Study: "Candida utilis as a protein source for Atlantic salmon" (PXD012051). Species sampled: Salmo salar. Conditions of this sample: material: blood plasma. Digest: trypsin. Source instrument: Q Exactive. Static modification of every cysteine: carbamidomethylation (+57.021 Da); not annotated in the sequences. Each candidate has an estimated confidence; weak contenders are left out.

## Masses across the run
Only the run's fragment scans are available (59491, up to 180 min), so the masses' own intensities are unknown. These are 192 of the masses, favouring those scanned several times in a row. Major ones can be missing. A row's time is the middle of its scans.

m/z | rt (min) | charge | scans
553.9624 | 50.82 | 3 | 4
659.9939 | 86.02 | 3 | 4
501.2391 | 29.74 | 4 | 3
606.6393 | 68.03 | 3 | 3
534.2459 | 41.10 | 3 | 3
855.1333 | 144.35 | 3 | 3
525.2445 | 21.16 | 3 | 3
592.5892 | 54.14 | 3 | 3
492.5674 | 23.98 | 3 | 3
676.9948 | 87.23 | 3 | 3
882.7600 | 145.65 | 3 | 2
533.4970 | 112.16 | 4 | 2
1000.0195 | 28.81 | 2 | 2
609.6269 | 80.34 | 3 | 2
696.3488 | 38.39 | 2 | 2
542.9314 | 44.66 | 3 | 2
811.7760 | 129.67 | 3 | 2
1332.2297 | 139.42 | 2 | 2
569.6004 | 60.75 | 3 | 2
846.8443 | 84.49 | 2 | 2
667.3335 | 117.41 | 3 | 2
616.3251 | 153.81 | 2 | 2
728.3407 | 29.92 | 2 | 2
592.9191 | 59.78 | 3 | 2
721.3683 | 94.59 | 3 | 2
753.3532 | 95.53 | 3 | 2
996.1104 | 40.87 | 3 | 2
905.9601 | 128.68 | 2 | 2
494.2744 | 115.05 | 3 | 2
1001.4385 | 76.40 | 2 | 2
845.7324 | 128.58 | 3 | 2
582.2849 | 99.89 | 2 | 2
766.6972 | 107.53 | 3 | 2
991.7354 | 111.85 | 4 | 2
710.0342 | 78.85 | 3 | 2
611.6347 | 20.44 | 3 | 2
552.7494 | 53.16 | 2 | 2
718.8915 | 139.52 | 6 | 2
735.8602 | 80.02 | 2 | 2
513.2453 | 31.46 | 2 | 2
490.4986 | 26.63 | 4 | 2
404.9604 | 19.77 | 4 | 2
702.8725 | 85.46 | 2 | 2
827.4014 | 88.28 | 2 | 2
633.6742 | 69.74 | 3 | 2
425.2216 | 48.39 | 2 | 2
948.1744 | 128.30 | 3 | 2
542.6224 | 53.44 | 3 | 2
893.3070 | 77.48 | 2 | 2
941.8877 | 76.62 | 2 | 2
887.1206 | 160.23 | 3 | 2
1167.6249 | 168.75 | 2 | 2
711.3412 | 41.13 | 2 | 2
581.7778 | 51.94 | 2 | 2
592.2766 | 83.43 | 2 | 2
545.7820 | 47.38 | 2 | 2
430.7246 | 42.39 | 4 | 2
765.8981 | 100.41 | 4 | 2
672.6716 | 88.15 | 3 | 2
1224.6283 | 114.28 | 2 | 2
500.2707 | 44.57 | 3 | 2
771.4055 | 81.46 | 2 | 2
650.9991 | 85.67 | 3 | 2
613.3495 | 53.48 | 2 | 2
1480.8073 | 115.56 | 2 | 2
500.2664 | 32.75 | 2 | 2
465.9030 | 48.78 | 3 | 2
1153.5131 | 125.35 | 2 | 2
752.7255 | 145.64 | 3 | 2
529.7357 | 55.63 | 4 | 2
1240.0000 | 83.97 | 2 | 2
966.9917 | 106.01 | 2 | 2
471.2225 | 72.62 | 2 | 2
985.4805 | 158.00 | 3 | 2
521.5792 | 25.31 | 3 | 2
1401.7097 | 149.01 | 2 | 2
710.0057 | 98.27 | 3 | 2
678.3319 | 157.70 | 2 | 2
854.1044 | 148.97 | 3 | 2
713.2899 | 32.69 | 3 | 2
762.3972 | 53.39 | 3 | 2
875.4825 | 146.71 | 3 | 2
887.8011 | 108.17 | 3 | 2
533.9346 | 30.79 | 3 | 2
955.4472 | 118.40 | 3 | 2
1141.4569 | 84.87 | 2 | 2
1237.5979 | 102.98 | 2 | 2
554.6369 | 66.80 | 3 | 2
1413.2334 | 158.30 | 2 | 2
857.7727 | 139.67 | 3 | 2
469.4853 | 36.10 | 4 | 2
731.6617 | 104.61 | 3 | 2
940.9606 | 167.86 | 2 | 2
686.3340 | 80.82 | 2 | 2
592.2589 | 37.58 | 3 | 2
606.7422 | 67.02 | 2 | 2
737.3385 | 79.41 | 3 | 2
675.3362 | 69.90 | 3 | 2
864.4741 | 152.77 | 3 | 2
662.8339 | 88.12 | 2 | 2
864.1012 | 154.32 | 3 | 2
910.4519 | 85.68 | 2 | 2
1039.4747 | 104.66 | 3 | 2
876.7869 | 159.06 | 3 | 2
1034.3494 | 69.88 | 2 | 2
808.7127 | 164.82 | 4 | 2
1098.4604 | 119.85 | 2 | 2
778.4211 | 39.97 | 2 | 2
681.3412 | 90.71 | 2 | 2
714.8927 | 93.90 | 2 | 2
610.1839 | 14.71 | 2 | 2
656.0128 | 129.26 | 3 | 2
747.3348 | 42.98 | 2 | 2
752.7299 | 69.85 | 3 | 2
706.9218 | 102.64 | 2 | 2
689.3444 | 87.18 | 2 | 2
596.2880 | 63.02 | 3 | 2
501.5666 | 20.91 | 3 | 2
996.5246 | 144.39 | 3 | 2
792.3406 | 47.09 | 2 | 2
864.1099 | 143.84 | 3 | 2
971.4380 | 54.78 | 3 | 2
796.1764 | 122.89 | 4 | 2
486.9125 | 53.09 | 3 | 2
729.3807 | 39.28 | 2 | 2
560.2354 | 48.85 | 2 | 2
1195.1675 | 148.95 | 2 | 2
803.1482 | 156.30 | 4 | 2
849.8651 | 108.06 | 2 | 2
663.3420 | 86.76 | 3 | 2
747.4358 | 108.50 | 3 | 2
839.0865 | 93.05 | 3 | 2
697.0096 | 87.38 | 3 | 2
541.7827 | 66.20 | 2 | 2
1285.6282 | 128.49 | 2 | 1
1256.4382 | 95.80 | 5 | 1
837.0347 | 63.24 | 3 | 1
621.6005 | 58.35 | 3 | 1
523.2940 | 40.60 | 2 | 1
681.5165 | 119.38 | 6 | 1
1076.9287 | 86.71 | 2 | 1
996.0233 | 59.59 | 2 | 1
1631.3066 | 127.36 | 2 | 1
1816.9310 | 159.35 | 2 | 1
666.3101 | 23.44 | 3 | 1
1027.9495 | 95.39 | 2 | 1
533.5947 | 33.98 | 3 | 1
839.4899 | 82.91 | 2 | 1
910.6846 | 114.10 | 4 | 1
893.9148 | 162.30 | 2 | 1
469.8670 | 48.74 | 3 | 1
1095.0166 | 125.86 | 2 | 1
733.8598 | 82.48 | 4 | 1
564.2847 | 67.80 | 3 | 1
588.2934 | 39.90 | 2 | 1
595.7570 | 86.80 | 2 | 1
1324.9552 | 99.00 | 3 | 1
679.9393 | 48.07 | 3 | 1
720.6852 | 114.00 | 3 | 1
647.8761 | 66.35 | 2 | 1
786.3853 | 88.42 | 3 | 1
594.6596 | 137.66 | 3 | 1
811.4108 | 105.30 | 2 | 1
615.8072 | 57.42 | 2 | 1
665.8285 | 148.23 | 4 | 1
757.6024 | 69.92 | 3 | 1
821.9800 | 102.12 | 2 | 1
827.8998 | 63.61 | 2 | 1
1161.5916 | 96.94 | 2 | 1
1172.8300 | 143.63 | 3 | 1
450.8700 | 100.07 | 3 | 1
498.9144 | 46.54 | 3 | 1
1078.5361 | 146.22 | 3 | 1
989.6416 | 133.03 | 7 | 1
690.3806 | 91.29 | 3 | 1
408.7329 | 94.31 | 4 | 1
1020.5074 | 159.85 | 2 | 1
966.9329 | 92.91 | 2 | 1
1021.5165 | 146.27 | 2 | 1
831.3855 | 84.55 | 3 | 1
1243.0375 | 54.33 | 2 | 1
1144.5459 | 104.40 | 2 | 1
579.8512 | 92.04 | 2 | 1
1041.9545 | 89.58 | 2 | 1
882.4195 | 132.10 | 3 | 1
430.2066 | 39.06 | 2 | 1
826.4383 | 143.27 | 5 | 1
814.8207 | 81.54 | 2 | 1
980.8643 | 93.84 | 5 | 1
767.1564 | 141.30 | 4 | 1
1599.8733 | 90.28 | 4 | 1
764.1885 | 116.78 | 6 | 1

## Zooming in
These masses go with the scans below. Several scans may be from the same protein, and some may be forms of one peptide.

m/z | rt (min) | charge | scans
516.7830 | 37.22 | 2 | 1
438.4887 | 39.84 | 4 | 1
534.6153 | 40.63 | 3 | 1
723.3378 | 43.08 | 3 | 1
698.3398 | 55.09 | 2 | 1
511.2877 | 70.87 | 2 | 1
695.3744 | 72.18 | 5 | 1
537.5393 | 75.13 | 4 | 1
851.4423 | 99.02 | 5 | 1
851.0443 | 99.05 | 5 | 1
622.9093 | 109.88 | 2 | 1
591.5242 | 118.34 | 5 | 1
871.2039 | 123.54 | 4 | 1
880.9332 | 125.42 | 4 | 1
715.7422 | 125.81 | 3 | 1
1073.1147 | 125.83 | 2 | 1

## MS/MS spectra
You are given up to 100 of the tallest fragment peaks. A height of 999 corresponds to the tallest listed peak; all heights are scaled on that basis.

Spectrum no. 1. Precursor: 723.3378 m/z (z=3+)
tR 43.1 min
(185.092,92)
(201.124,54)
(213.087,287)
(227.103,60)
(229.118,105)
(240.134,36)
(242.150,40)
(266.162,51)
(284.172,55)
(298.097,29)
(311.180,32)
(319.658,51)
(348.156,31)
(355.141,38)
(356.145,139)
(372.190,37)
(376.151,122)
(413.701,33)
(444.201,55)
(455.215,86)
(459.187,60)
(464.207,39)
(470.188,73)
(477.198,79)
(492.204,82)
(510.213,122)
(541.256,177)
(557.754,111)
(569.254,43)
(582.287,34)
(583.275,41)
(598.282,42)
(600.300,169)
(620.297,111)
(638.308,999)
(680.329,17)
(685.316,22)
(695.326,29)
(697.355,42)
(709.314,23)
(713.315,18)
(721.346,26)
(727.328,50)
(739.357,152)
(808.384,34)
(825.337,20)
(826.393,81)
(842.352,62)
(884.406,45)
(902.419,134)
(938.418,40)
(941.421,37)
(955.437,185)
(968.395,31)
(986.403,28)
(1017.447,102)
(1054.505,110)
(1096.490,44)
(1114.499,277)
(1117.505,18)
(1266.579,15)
Peptide: IDEKNPEEVPDYTPPCHK [secure]
Peak annotations: 638.308 (y5); 213.087 (internal PD); 1114.499 (y9); 955.437 (b8); 541.256 (y4); 600.300 (b5); 739.357 (y6); 356.145 (internal PEE); 902.419 (y7); 376.151 (internal PDY); 557.754 (y9²⁺); 1054.505 (b9); 229.118 (b2); 1017.447 (y8); 185.092 (internal PD-CO); 455.215 (internal PEEV); 492.204 (internal PPCH); 826.393 (b7); 477.198 (internal PDYT); 470.188 (internal NPEE); 227.103 (internal PE); 284.172 (y2); 444.201 (y3); 201.124 (a2); 319.658 (y5²⁺); 266.162 (y2-H2O); 727.328 (y12-H2O²⁺); 884.406 (y7-H2O); 1096.490 (y9-H2O); 598.282 (y10-H2O²⁺); 697.355 (b6); 583.275 (b5-NH3); 938.418 (b8-NH3); 355.141 (internal PPC); 372.190 (internal EKN); 582.287 (b5-H2O); 808.384 (b7-H2O); 413.701 (b7²⁺); 298.097 (internal CH); 721.346 (y6-H2O); 680.329 (b6-NH3); 1266.579 (b11)

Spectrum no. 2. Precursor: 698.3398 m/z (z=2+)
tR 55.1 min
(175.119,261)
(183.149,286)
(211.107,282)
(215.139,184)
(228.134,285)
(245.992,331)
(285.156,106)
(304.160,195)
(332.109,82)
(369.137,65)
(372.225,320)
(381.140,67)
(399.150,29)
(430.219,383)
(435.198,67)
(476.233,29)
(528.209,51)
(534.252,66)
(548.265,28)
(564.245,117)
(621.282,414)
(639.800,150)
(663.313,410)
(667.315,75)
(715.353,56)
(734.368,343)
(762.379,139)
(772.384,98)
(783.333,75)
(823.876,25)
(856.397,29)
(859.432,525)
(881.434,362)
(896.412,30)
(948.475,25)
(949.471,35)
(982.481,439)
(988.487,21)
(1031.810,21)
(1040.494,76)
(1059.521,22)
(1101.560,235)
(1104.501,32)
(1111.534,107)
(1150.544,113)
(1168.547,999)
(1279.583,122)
Peptide: VQGETFLSTEER [secure]
Peak annotations: 1168.547 (y10); 982.481 (y8); 621.282 (y5); 881.434 (y7); 734.368 (y6); 228.134 (b2); 211.107 (b2-NH3); 175.119 (y1); 304.160 (y2); 639.800 (y11-H2O²⁺); 1279.583 (y11-NH3); 1150.544 (y10-H2O); 1111.534 (y9); 285.156 (b3); 534.252 (y4)

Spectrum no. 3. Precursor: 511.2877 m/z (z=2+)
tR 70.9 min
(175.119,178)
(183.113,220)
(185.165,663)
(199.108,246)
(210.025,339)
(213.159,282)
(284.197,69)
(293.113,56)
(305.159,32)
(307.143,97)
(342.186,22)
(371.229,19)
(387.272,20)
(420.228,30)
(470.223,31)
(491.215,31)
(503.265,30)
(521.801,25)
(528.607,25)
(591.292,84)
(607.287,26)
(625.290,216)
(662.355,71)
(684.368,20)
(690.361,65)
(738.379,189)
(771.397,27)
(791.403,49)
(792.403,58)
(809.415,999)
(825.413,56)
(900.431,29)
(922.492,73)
Peptide: VIALDTSFR [secure]
Peak annotations: 809.415 (y7); 185.165 (a2); 213.159 (b2); 625.290 (y5); 738.379 (y6); 175.119 (y1); 922.492 (y8); 284.197 (b3); 791.403 (y7-H2O); 305.159 (y2-NH3); 607.287 (y5-H2O)

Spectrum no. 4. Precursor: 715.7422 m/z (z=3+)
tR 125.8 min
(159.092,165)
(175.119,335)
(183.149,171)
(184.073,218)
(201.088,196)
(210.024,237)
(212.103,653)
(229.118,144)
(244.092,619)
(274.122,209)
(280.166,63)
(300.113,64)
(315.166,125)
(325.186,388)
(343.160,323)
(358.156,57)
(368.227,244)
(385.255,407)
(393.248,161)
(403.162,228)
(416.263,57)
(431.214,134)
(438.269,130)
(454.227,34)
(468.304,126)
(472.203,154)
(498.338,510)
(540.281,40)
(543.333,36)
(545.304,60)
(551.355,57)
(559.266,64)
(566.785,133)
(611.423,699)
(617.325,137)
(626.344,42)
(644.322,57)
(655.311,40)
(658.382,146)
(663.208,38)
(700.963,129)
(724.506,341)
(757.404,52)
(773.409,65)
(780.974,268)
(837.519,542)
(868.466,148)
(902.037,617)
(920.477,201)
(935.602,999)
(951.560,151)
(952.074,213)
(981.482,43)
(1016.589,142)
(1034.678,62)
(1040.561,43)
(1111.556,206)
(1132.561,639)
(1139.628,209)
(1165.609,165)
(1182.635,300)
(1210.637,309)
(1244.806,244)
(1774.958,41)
Peptide: (carb)-AEVELCRPLVPNIIIPIR [favoured]
Peak annotations: 935.602 (y8); 611.423 (y5); 212.103 (internal PN); 244.092 (b2); 902.037 (y15²⁺); 837.519 (y14²⁺); 498.338 (y4); 385.255 (y3); 325.186 (internal PNI); 724.506 (y6); 175.119 (y1); 343.160 (b3); 780.974 (y13²⁺); 368.227 (y3-NH3); 1244.806 (y11); 403.162 (internal ELC); 274.122 (internal LC); 1111.556 (b9); 472.203 (b4); 229.118 (internal EV); 438.269 (internal PNII); 700.963 (y12²⁺); 468.304 (y8²⁺); 315.166 (a3); 559.266 (internal ELCR); 1034.678 (y9); 551.355 (internal PNIII)

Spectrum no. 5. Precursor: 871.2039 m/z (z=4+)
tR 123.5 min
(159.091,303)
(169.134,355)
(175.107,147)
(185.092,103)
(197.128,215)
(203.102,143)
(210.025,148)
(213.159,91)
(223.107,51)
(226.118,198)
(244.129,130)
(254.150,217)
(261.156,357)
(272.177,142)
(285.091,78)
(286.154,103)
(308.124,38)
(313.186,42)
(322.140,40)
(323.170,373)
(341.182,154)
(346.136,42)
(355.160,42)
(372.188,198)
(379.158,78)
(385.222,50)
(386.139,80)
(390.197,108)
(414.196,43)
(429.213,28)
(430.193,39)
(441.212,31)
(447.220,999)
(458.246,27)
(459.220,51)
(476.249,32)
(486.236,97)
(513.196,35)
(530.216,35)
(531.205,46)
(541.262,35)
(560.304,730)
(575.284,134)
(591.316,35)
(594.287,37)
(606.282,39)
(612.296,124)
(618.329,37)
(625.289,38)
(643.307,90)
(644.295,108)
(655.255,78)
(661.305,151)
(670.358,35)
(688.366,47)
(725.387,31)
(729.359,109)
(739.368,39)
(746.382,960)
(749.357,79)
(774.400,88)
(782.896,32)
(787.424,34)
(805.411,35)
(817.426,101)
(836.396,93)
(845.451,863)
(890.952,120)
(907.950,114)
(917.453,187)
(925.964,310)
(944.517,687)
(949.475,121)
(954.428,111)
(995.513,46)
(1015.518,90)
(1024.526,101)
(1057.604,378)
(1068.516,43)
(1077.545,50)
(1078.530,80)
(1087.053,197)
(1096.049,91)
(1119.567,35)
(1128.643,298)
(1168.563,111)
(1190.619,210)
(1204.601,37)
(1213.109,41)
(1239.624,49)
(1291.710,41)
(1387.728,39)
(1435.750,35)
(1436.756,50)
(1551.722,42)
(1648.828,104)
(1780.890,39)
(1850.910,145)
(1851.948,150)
Peptide: TTSSGNILQLSHPLNSEAPVGSYAIVVWIGENK [secure]
Peak annotations: 447.220 (y4); 746.382 (y6); 845.451 (y7); 560.304 (y5); 944.517 (y8); 1057.604 (y9); 261.156 (y2); 169.134 (internal PV-CO); 925.964 (b18²⁺); 159.091 (imm W); 1128.643 (y10); 254.150 (internal PVG); 197.128 (internal PV); 1190.619 (y22²⁺); 372.188 (y3-H2O); 1087.053 (b22-H2O²⁺); 917.453 (b18-NH3²⁺); 341.182 (internal PVGS); 661.305 (b7); 175.107 (a2); 1850.910 (b18); 203.102 (b2); 575.284 (internal PVGSYA); 244.129 (y2-NH3); 612.296 (internal PLNSEA); 1168.563 (b23-H2O²⁺); 729.359 (y6-NH3); 390.197 (y3); 644.295 (b7-NH3); 185.092 (b2-H2O); 286.154 (internal VW); 486.236 (internal WIGE); 1096.049 (b22²⁺); 213.159 (internal IV); 1015.518 (b20-NH3²⁺); 643.307 (b7-H2O); 774.400 (b8); 379.158 (internal GSYA); 1436.756 (y13+i); 385.222 (internal VVW); 1239.624 (b12); 531.205 (b6-NH3); 414.196 (internal IGEN); 346.136 (internal SSGN); 1213.109 (b24²⁺); 1291.710 (y11); 322.140 (internal SYA); 430.193 (y4-NH3); 308.124 (internal GSY); 1204.601 (b24-NH3²⁺); 530.216 (b6-H2O); 1435.750 (y13); 541.262 (internal PLNSE); 725.387 (b14²⁺); 429.213 (y4-H2O)

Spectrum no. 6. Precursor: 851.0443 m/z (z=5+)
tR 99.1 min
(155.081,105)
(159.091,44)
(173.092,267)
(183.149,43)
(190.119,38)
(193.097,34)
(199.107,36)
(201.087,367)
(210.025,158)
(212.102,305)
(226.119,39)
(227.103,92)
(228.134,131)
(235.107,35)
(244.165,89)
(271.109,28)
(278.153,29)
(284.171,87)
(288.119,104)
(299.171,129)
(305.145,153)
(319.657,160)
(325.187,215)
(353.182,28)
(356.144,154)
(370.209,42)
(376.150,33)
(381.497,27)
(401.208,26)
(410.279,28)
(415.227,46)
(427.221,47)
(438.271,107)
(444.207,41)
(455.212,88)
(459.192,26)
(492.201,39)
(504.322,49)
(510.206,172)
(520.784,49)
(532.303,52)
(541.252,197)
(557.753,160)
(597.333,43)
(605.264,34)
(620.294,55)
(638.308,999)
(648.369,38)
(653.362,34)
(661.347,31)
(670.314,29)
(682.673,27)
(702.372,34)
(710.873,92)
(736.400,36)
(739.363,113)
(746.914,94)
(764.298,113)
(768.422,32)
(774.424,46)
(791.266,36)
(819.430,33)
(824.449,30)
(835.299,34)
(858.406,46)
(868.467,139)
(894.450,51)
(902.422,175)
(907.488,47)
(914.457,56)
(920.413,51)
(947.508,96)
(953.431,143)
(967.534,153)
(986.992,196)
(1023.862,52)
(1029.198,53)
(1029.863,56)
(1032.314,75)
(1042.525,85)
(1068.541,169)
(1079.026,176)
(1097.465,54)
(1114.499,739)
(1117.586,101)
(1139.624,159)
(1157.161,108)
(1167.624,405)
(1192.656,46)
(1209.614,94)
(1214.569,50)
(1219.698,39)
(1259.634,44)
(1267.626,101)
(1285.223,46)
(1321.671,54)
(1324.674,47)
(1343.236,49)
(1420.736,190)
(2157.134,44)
Against scan 1, this peptide measures about 2083.19 Da heavier. The peaks in common include that scan's y3, y4, y5, y5²⁺, y6, y7, y9 and y9²⁺.
Peptide: AEVELCRPLVPNIIIPIRIDEKNPEEVPDYTPPCHK [probable]
Peak annotations: 638.308 (y5); 1114.499 (y9); 1167.624 (b10); 201.087 (b2); 212.102 (internal PN); 173.092 (a2); 325.187 (internal PNI); 541.252 (y4); 902.422 (y7); 1068.541 (b9); 557.753 (y9²⁺); 319.657 (y5²⁺); 1139.624 (a10); 356.144 (internal PEE); 228.134 (internal NI); 739.363 (y6); 438.271 (internal PNII); 1267.626 (y21²⁺); 227.103 (internal PE); 455.212 (internal PEEV); 284.171 (y2); 1097.465 (y9-NH3); 1285.223 (b22²⁺); 858.406 (b7); 444.207 (y3); 492.201 (internal PPCH); 199.107 (internal TP); 376.150 (internal PDY)

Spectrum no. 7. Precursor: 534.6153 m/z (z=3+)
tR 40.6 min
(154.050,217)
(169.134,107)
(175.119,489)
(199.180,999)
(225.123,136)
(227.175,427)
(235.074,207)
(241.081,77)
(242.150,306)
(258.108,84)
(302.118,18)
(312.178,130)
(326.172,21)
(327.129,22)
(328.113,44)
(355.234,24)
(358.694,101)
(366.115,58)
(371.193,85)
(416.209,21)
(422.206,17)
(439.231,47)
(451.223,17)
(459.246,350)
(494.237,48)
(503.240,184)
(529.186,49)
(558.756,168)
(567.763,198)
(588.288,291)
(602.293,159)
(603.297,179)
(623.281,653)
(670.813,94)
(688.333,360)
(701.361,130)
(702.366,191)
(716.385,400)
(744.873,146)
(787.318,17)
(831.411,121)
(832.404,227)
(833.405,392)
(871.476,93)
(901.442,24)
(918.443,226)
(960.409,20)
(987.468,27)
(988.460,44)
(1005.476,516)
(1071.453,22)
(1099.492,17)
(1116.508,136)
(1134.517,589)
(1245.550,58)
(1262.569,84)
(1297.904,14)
Peptide: ILLQESSDKEFHR [secure]
Peak annotations: 199.180 (a2); 623.281 (y10-NH3²⁺); 1134.517 (y9); 1005.476 (y8); 175.119 (y1); 227.175 (b2); 716.385 (y5); 688.333 (y11²⁺); 459.246 (y3); 242.150 (internal LQ); 588.288 (y4); 918.443 (y7); 567.763 (y9²⁺); 503.240 (y8²⁺); 558.756 (y9-H2O²⁺); 744.873 (y12²⁺); 1116.508 (y9-H2O); 312.178 (y2); 831.411 (y6); 358.694 (y5²⁺); 371.193 (internal LQE); 1262.569 (y10); 258.108 (internal QE); 1245.550 (y10-NH3); 494.237 (y8-H2O²⁺); 987.468 (y8-H2O); 355.234 (internal LLQ); 416.209 (y6²⁺)
Likely co-fragmented peptide: SM(ox)MVYYTR (2+), giving 235.074 (b2); 366.115 (b3); 439.231 (y3); 602.293 (y4); 701.361 (y5); 832.404 (y6)

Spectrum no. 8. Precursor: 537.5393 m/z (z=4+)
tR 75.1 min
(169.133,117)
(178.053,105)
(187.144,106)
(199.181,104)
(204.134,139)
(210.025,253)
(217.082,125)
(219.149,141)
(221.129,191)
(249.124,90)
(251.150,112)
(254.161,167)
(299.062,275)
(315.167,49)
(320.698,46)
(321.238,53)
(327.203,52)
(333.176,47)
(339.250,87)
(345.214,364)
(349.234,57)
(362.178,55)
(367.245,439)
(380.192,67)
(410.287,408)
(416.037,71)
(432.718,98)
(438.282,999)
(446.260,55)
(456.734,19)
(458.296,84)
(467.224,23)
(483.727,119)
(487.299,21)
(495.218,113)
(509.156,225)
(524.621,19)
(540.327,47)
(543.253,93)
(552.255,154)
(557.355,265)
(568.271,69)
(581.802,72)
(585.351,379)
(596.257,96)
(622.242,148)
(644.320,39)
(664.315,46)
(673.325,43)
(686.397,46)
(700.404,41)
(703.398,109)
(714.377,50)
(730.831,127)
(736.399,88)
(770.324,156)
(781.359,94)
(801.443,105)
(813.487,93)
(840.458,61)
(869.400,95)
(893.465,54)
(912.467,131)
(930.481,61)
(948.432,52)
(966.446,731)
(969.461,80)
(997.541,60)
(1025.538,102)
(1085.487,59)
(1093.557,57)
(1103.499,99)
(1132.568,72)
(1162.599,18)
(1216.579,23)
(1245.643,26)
Peptide: LTFVDTPKIYEHGSIIEGK [probable]
Peak annotations: 204.134 (y2); 703.398 (y7); 187.144 (a2); 1132.568 (y10); 840.458 (y8); 446.260 (y4); 893.465 (y16²⁺); 714.377 (b12-NH3²⁺); 315.167 (y3-H2O); 333.176 (y3); 1245.643 (y11); 524.621 (y14³⁺)

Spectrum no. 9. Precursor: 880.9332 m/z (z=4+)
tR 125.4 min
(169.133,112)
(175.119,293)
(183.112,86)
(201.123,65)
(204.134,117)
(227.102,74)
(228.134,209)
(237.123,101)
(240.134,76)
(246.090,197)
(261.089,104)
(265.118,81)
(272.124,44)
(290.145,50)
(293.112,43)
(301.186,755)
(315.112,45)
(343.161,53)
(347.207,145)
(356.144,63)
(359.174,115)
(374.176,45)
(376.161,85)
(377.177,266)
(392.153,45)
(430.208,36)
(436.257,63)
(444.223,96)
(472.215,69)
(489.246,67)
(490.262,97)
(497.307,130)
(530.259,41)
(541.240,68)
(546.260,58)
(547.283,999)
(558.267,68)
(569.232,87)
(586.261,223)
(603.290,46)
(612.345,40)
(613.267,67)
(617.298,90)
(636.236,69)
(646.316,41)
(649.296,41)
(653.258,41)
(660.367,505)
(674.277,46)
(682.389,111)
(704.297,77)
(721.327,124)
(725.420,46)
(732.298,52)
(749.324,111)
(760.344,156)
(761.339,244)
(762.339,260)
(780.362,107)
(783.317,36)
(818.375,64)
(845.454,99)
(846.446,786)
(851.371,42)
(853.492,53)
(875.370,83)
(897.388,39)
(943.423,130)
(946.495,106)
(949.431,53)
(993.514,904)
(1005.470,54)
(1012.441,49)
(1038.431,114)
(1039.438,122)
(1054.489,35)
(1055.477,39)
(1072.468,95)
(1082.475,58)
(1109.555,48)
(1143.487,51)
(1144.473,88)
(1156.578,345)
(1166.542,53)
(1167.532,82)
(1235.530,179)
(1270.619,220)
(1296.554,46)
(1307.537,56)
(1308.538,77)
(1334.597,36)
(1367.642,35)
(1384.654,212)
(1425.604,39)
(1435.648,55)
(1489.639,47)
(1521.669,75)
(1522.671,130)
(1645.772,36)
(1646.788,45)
Peptide: MNLADEISVVQEEYKVEVCATYTYGQPVPGK via the M+3 peak [probable]
Peak annotations: 301.186 (y3); 246.090 (b2); 497.307 (y5); 204.134 (y2); 359.174 (b3); 682.389 (y7); 946.495 (y9); 845.454 (y8); 1109.555 (y10); 674.277 (b6); 430.208 (b4)

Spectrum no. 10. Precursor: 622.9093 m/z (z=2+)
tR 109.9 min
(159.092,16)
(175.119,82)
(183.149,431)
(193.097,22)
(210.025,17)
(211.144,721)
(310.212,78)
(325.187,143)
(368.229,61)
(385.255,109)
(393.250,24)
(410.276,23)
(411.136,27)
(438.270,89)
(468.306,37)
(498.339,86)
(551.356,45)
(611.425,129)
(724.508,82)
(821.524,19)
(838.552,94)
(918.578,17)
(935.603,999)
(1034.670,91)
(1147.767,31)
Peptide: PLVPNIIIPIR [secure]
Peak annotations: 935.603 (y8); 211.144 (b2); 183.149 (a2); 325.187 (internal PNI); 611.425 (y5); 385.255 (y3); 838.552 (y7); 1034.670 (y9); 438.270 (internal PNII); 498.339 (y4); 724.508 (y6); 175.119 (y1); 310.212 (b3); 368.229 (y3-NH3); 551.356 (internal PNIII); 468.306 (y8²⁺); 821.524 (y7-NH3); 918.578 (y8-NH3)

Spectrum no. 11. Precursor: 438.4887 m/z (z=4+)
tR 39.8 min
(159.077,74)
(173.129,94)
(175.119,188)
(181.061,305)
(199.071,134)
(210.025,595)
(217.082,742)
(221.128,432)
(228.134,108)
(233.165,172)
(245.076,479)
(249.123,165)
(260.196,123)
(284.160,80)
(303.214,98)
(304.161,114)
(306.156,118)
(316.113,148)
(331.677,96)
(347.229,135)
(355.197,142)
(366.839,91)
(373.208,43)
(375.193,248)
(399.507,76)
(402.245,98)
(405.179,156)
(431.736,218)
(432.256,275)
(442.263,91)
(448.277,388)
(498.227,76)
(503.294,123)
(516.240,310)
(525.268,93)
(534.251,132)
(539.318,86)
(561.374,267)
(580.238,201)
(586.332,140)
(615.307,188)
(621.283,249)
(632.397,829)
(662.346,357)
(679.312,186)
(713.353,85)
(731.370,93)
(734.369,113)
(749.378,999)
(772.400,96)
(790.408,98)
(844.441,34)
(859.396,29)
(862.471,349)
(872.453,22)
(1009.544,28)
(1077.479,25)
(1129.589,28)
Peptide: VKVQGETFLSTEERK [probable]
Peak annotations: 749.378 (y6); 662.346 (y5); 516.240 (internal TEER); 432.256 (y3); 375.193 (y6²⁺); 431.736 (y7²⁺); 303.214 (y2); 331.677 (y5²⁺); 731.370 (y6-H2O); 872.453 (b8-NH3)

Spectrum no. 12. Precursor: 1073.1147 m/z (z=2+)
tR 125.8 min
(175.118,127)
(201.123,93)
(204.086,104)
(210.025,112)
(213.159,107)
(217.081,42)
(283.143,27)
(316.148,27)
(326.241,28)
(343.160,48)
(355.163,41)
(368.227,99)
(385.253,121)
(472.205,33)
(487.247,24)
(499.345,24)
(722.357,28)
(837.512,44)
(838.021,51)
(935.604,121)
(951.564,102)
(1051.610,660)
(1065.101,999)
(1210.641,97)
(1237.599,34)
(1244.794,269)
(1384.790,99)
Peptide: (carb)-AEVELCRPLVPNIIIPIR [uncertain]
Peak annotations: 1244.794 (y11); 175.118 (y1); 385.253 (y3); 935.604 (y8); 951.564 (y16²⁺); 368.227 (y3-NH3); 1210.641 (b10); 838.021 (y14²⁺+i); 343.160 (b3); 837.512 (y14²⁺); 472.205 (b4)

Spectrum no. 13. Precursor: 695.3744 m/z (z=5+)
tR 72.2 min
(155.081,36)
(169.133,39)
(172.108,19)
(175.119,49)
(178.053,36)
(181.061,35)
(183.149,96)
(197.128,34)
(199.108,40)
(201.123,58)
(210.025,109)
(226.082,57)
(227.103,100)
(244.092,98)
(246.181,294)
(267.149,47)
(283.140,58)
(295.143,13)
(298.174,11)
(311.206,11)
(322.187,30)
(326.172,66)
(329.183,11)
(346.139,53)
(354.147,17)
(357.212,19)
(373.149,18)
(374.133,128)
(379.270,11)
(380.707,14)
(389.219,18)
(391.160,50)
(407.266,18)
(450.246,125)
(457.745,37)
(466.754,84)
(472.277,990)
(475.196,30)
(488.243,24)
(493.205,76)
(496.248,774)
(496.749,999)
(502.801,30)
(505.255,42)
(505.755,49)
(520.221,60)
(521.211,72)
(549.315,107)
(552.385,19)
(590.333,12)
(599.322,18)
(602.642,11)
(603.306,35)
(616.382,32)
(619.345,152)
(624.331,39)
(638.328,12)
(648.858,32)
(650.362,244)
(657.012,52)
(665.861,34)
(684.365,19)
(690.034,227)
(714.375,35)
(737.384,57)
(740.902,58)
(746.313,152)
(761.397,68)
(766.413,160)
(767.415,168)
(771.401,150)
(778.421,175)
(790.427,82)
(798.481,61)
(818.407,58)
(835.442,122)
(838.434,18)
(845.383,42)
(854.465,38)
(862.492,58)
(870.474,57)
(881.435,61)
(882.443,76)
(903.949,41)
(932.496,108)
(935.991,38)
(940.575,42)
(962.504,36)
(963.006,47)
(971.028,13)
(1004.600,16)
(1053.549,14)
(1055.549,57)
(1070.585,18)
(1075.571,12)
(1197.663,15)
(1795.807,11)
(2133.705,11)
Peptide: KVM(ox)IKPYKPMTFVQTDKPIYNPGQTVQFR via the M+2 peak [probable]
Peak annotations: 650.362 (y5); 778.421 (y6); 450.246 (y3); 835.442 (y7); 932.496 (y8); 549.315 (y4); 466.754 (y8²⁺); 761.397 (y6-NH3); 740.902 (b12²⁺); 818.407 (y7-NH3); 175.119 (y1); 963.006 (b16²⁺+i); 854.465 (b14²⁺); 457.745 (y8-H2O²⁺); 962.504 (b16²⁺); 616.382 (b5); 322.187 (y2); 502.801 (b8²⁺); 552.385 (b5-CH4SO); 1004.600 (b8); 380.707 (y6-H2O²⁺); 311.206 (b3-CH4SO)

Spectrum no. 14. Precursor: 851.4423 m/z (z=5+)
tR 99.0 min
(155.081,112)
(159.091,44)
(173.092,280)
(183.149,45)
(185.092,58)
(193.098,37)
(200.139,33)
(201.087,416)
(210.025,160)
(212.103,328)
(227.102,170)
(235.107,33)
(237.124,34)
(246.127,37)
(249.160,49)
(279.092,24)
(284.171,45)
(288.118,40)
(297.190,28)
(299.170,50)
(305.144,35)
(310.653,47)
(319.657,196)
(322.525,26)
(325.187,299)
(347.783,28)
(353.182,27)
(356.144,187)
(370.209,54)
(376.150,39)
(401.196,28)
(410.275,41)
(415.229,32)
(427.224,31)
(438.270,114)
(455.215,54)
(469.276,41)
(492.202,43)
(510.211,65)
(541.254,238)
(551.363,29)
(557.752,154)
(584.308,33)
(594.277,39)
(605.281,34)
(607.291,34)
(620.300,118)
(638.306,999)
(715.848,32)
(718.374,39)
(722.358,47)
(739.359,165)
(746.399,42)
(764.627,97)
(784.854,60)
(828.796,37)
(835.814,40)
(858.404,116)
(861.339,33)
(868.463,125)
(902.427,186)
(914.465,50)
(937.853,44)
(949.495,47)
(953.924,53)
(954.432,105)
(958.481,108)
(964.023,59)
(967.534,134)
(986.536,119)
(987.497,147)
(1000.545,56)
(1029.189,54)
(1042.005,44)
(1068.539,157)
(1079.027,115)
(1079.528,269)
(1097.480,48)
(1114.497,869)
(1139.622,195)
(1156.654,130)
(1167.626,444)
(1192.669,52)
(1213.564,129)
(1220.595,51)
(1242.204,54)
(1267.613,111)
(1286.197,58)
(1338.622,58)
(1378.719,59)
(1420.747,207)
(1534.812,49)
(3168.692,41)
Peptide: AEVELCRPLVPNIIIPIRIDEKNPEEVPDYTPPCHK via the M+2 peak [favoured]; else AEVELCRPLVPNIIIPIRIDEKN(deam)PEEVPDYTPPCHK via the M+1 peak [outside chance]
Peak annotations (top candidate): 638.306 (y5); 1114.497 (y9); 1167.626 (b10); 201.087 (b2); 212.103 (internal PN); 325.187 (internal PNI); 173.092 (a2); 541.254 (y4); 319.657 (y5²⁺); 1139.622 (a10); 356.144 (internal PEE); 902.427 (y7); 227.102 (internal PE); 739.359 (y6); 1068.539 (b9); 557.752 (y9²⁺); 1156.654 (b20²⁺); 1213.564 (y10); 858.404 (b7); 438.270 (internal PNII); 1267.613 (y21²⁺); 958.481 (y24³⁺); 784.854 (y13²⁺); 1378.719 (b12); 455.215 (internal PEEV); 1097.480 (y9-NH3); 284.171 (y2); 492.202 (internal PPCH); 746.399 (b13²⁺); 376.150 (internal PDY); 607.291 (y10²⁺); 584.308 (b10²⁺)

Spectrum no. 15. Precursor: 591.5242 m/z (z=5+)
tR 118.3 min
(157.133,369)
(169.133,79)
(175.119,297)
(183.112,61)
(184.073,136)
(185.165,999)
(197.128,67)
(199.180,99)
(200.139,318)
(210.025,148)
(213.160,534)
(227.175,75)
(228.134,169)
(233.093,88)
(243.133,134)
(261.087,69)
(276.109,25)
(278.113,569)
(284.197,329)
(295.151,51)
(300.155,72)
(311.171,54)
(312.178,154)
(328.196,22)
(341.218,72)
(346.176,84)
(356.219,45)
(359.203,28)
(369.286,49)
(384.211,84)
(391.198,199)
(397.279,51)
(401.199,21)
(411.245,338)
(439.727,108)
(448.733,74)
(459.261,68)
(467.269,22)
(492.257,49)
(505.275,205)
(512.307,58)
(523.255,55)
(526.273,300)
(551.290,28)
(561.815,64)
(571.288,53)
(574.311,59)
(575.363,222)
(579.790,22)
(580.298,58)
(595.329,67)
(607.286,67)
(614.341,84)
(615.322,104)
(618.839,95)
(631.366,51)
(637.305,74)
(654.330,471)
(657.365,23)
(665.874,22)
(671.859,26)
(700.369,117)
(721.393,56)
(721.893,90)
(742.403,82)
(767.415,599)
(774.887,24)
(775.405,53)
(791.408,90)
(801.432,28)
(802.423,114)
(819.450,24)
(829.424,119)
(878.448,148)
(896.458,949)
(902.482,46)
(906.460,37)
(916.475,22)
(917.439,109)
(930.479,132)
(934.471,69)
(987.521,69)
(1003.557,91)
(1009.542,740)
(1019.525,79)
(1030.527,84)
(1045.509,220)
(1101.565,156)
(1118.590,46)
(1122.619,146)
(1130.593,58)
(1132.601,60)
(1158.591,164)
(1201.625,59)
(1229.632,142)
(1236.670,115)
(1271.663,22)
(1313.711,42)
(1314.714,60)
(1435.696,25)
Against scan 3, this peptide measures about 1932.02 Da heavier. The peaks in common include scan 3's b2, b3 and y1.
Peptide: VIALDTSFRPVNQLYNIIELQDVHR [secure]
Peak annotations: 185.165 (a2); 896.458 (y7); 1009.542 (y8); 767.415 (y6); 278.113 (internal YN); 213.160 (b2); 654.330 (y5); 411.245 (y3); 284.197 (b3); 200.139 (internal NI-CO); 526.273 (y4); 175.119 (y1); 505.275 (y8²⁺); 391.198 (internal LYN); 228.134 (internal NI); 312.178 (y2); 878.448 (y7-H2O); 1122.619 (y9); 243.133 (internal IE); 700.369 (y11²⁺); 1236.670 (y10); 439.727 (y7-H2O²⁺); 199.180 (internal II-CO); 618.839 (y10²⁺); 1003.557 (b9); 721.893 (b13²⁺+i); 384.211 (y6²⁺); 169.133 (internal PV-CO); 227.175 (internal II); 448.733 (y7²⁺); 637.305 (y5-NH3); 300.155 (internal ALD); 341.218 (internal NII); 197.128 (internal PV); 561.815 (y9²⁺); 1314.714 (b12+i); 512.307 (b5); 721.393 (b13²⁺); 311.171 (internal PVN); 397.279 (b4); 295.151 (y2-NH3); 492.257 (internal TSFR); 369.286 (a4); 356.219 (internal IIE); 1313.711 (b12); 657.365 (b12²⁺); 467.269 (internal RPVN); 401.199 (internal ALDT)

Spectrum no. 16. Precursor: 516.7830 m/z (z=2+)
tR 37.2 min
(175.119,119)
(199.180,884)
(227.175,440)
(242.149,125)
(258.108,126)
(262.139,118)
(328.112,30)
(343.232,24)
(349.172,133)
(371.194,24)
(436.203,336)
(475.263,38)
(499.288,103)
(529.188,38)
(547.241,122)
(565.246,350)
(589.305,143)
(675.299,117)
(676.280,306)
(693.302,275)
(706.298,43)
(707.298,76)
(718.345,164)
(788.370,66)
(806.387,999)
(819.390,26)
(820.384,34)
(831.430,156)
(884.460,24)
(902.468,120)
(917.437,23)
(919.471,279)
Compared with scan 7, this peptide measures about 569.27 Da lighter. Recurring here: scan 7's b2. Moved by the same mass: scan 7's y6 to 262.139 (y2 here), y7 to 349.172 (y3 here), y8 to 436.203 (y4 here), y9 to 565.246 (y5 here), y10 to 693.302 (y6 here).
Peptide: ILLQESSDK [secure]
Peak annotations: 806.387 (y7); 199.180 (a2); 227.175 (b2); 565.246 (y5); 436.203 (y4); 676.280 (y6-NH3); 919.471 (y8); 693.302 (y6); 349.172 (y3); 258.108 (internal QE); 242.149 (internal LQ); 262.139 (y2); 675.299 (y6-H2O); 788.370 (y7-H2O); 371.194 (internal LQE)

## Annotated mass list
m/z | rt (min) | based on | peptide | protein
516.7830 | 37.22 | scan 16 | ILLQESSDK | Alpha-2-macroglobulin (A0A1S3NRT6)
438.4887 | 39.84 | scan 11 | VKVQGETFLSTEERK | Alpha-2-macroglobulin (A0A1S3NRT6)
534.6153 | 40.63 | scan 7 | ILLQESSDKEFHR | Alpha-2-macroglobulin (A0A1S3NRT6)
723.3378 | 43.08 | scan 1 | IDEKNPEEVPDYTPPCHK | Alpha-2-macroglobulin (A0A1S3NRT6)
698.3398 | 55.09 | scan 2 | VQGETFLSTEER | Alpha-2-macroglobulin (A0A1S3NRT6)
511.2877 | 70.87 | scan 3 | VIALDTSFR | Alpha-2-macroglobulin (A0A1S3NRT6)
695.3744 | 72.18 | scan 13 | KVM(ox)IKPYKPMTFVQTDKPIYNPGQTVQFR via the M+2 peak | Alpha-2-macroglobulin (A0A1S3NRT6)
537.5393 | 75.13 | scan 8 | LTFVDTPKIYEHGSIIEGK | Alpha-2-macroglobulin (A0A1S3NRT6)
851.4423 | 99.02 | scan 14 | AEVELCRPLVPNIIIPIRIDEKNPEEVPDYTPPCHK via the M+2 peak (uncertain) | Alpha-2-macroglobulin (A0A1S3NRT6)
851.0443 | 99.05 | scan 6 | AEVELCRPLVPNIIIPIRIDEKNPEEVPDYTPPCHK | Alpha-2-macroglobulin (A0A1S3NRT6)
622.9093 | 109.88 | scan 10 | PLVPNIIIPIR | Alpha-2-macroglobulin (A0A1S3NRT6)
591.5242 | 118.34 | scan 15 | VIALDTSFRPVNQLYNIIELQDVHR | Alpha-2-macroglobulin (A0A1S3NRT6)
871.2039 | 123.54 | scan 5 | TTSSGNILQLSHPLNSEAPVGSYAIVVWIGENK | Alpha-2-macroglobulin (A0A1S3NRT6)
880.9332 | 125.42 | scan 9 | MNLADEISVVQEEYKVEVCATYTYGQPVPGK via the M+3 peak | Alpha-2-macroglobulin (A0A1S3NRT6)
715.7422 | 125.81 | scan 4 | (carb)-AEVELCRPLVPNIIIPIR (uncertain) | Alpha-2-macroglobulin (A0A1S3NRT6), if the peptide is right
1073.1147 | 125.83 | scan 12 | (carb)-AEVELCRPLVPNIIIPIR (only a guess) | Alpha-2-macroglobulin (A0A1S3NRT6), if the peptide is right

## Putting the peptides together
- Scans 1, 2, 3, 5, 6, 7, 8, 9, 10, 11, 13, 14, 15 and 16: 13 peptides of Alpha-2-macroglobulin (LOC106580921, A0A1S3NRT6). These scans cover residues 72-84, 103-170, 179-211, 230-296 and 359-377 of its 1461 residues. Scans 4 and 12 may belong here too.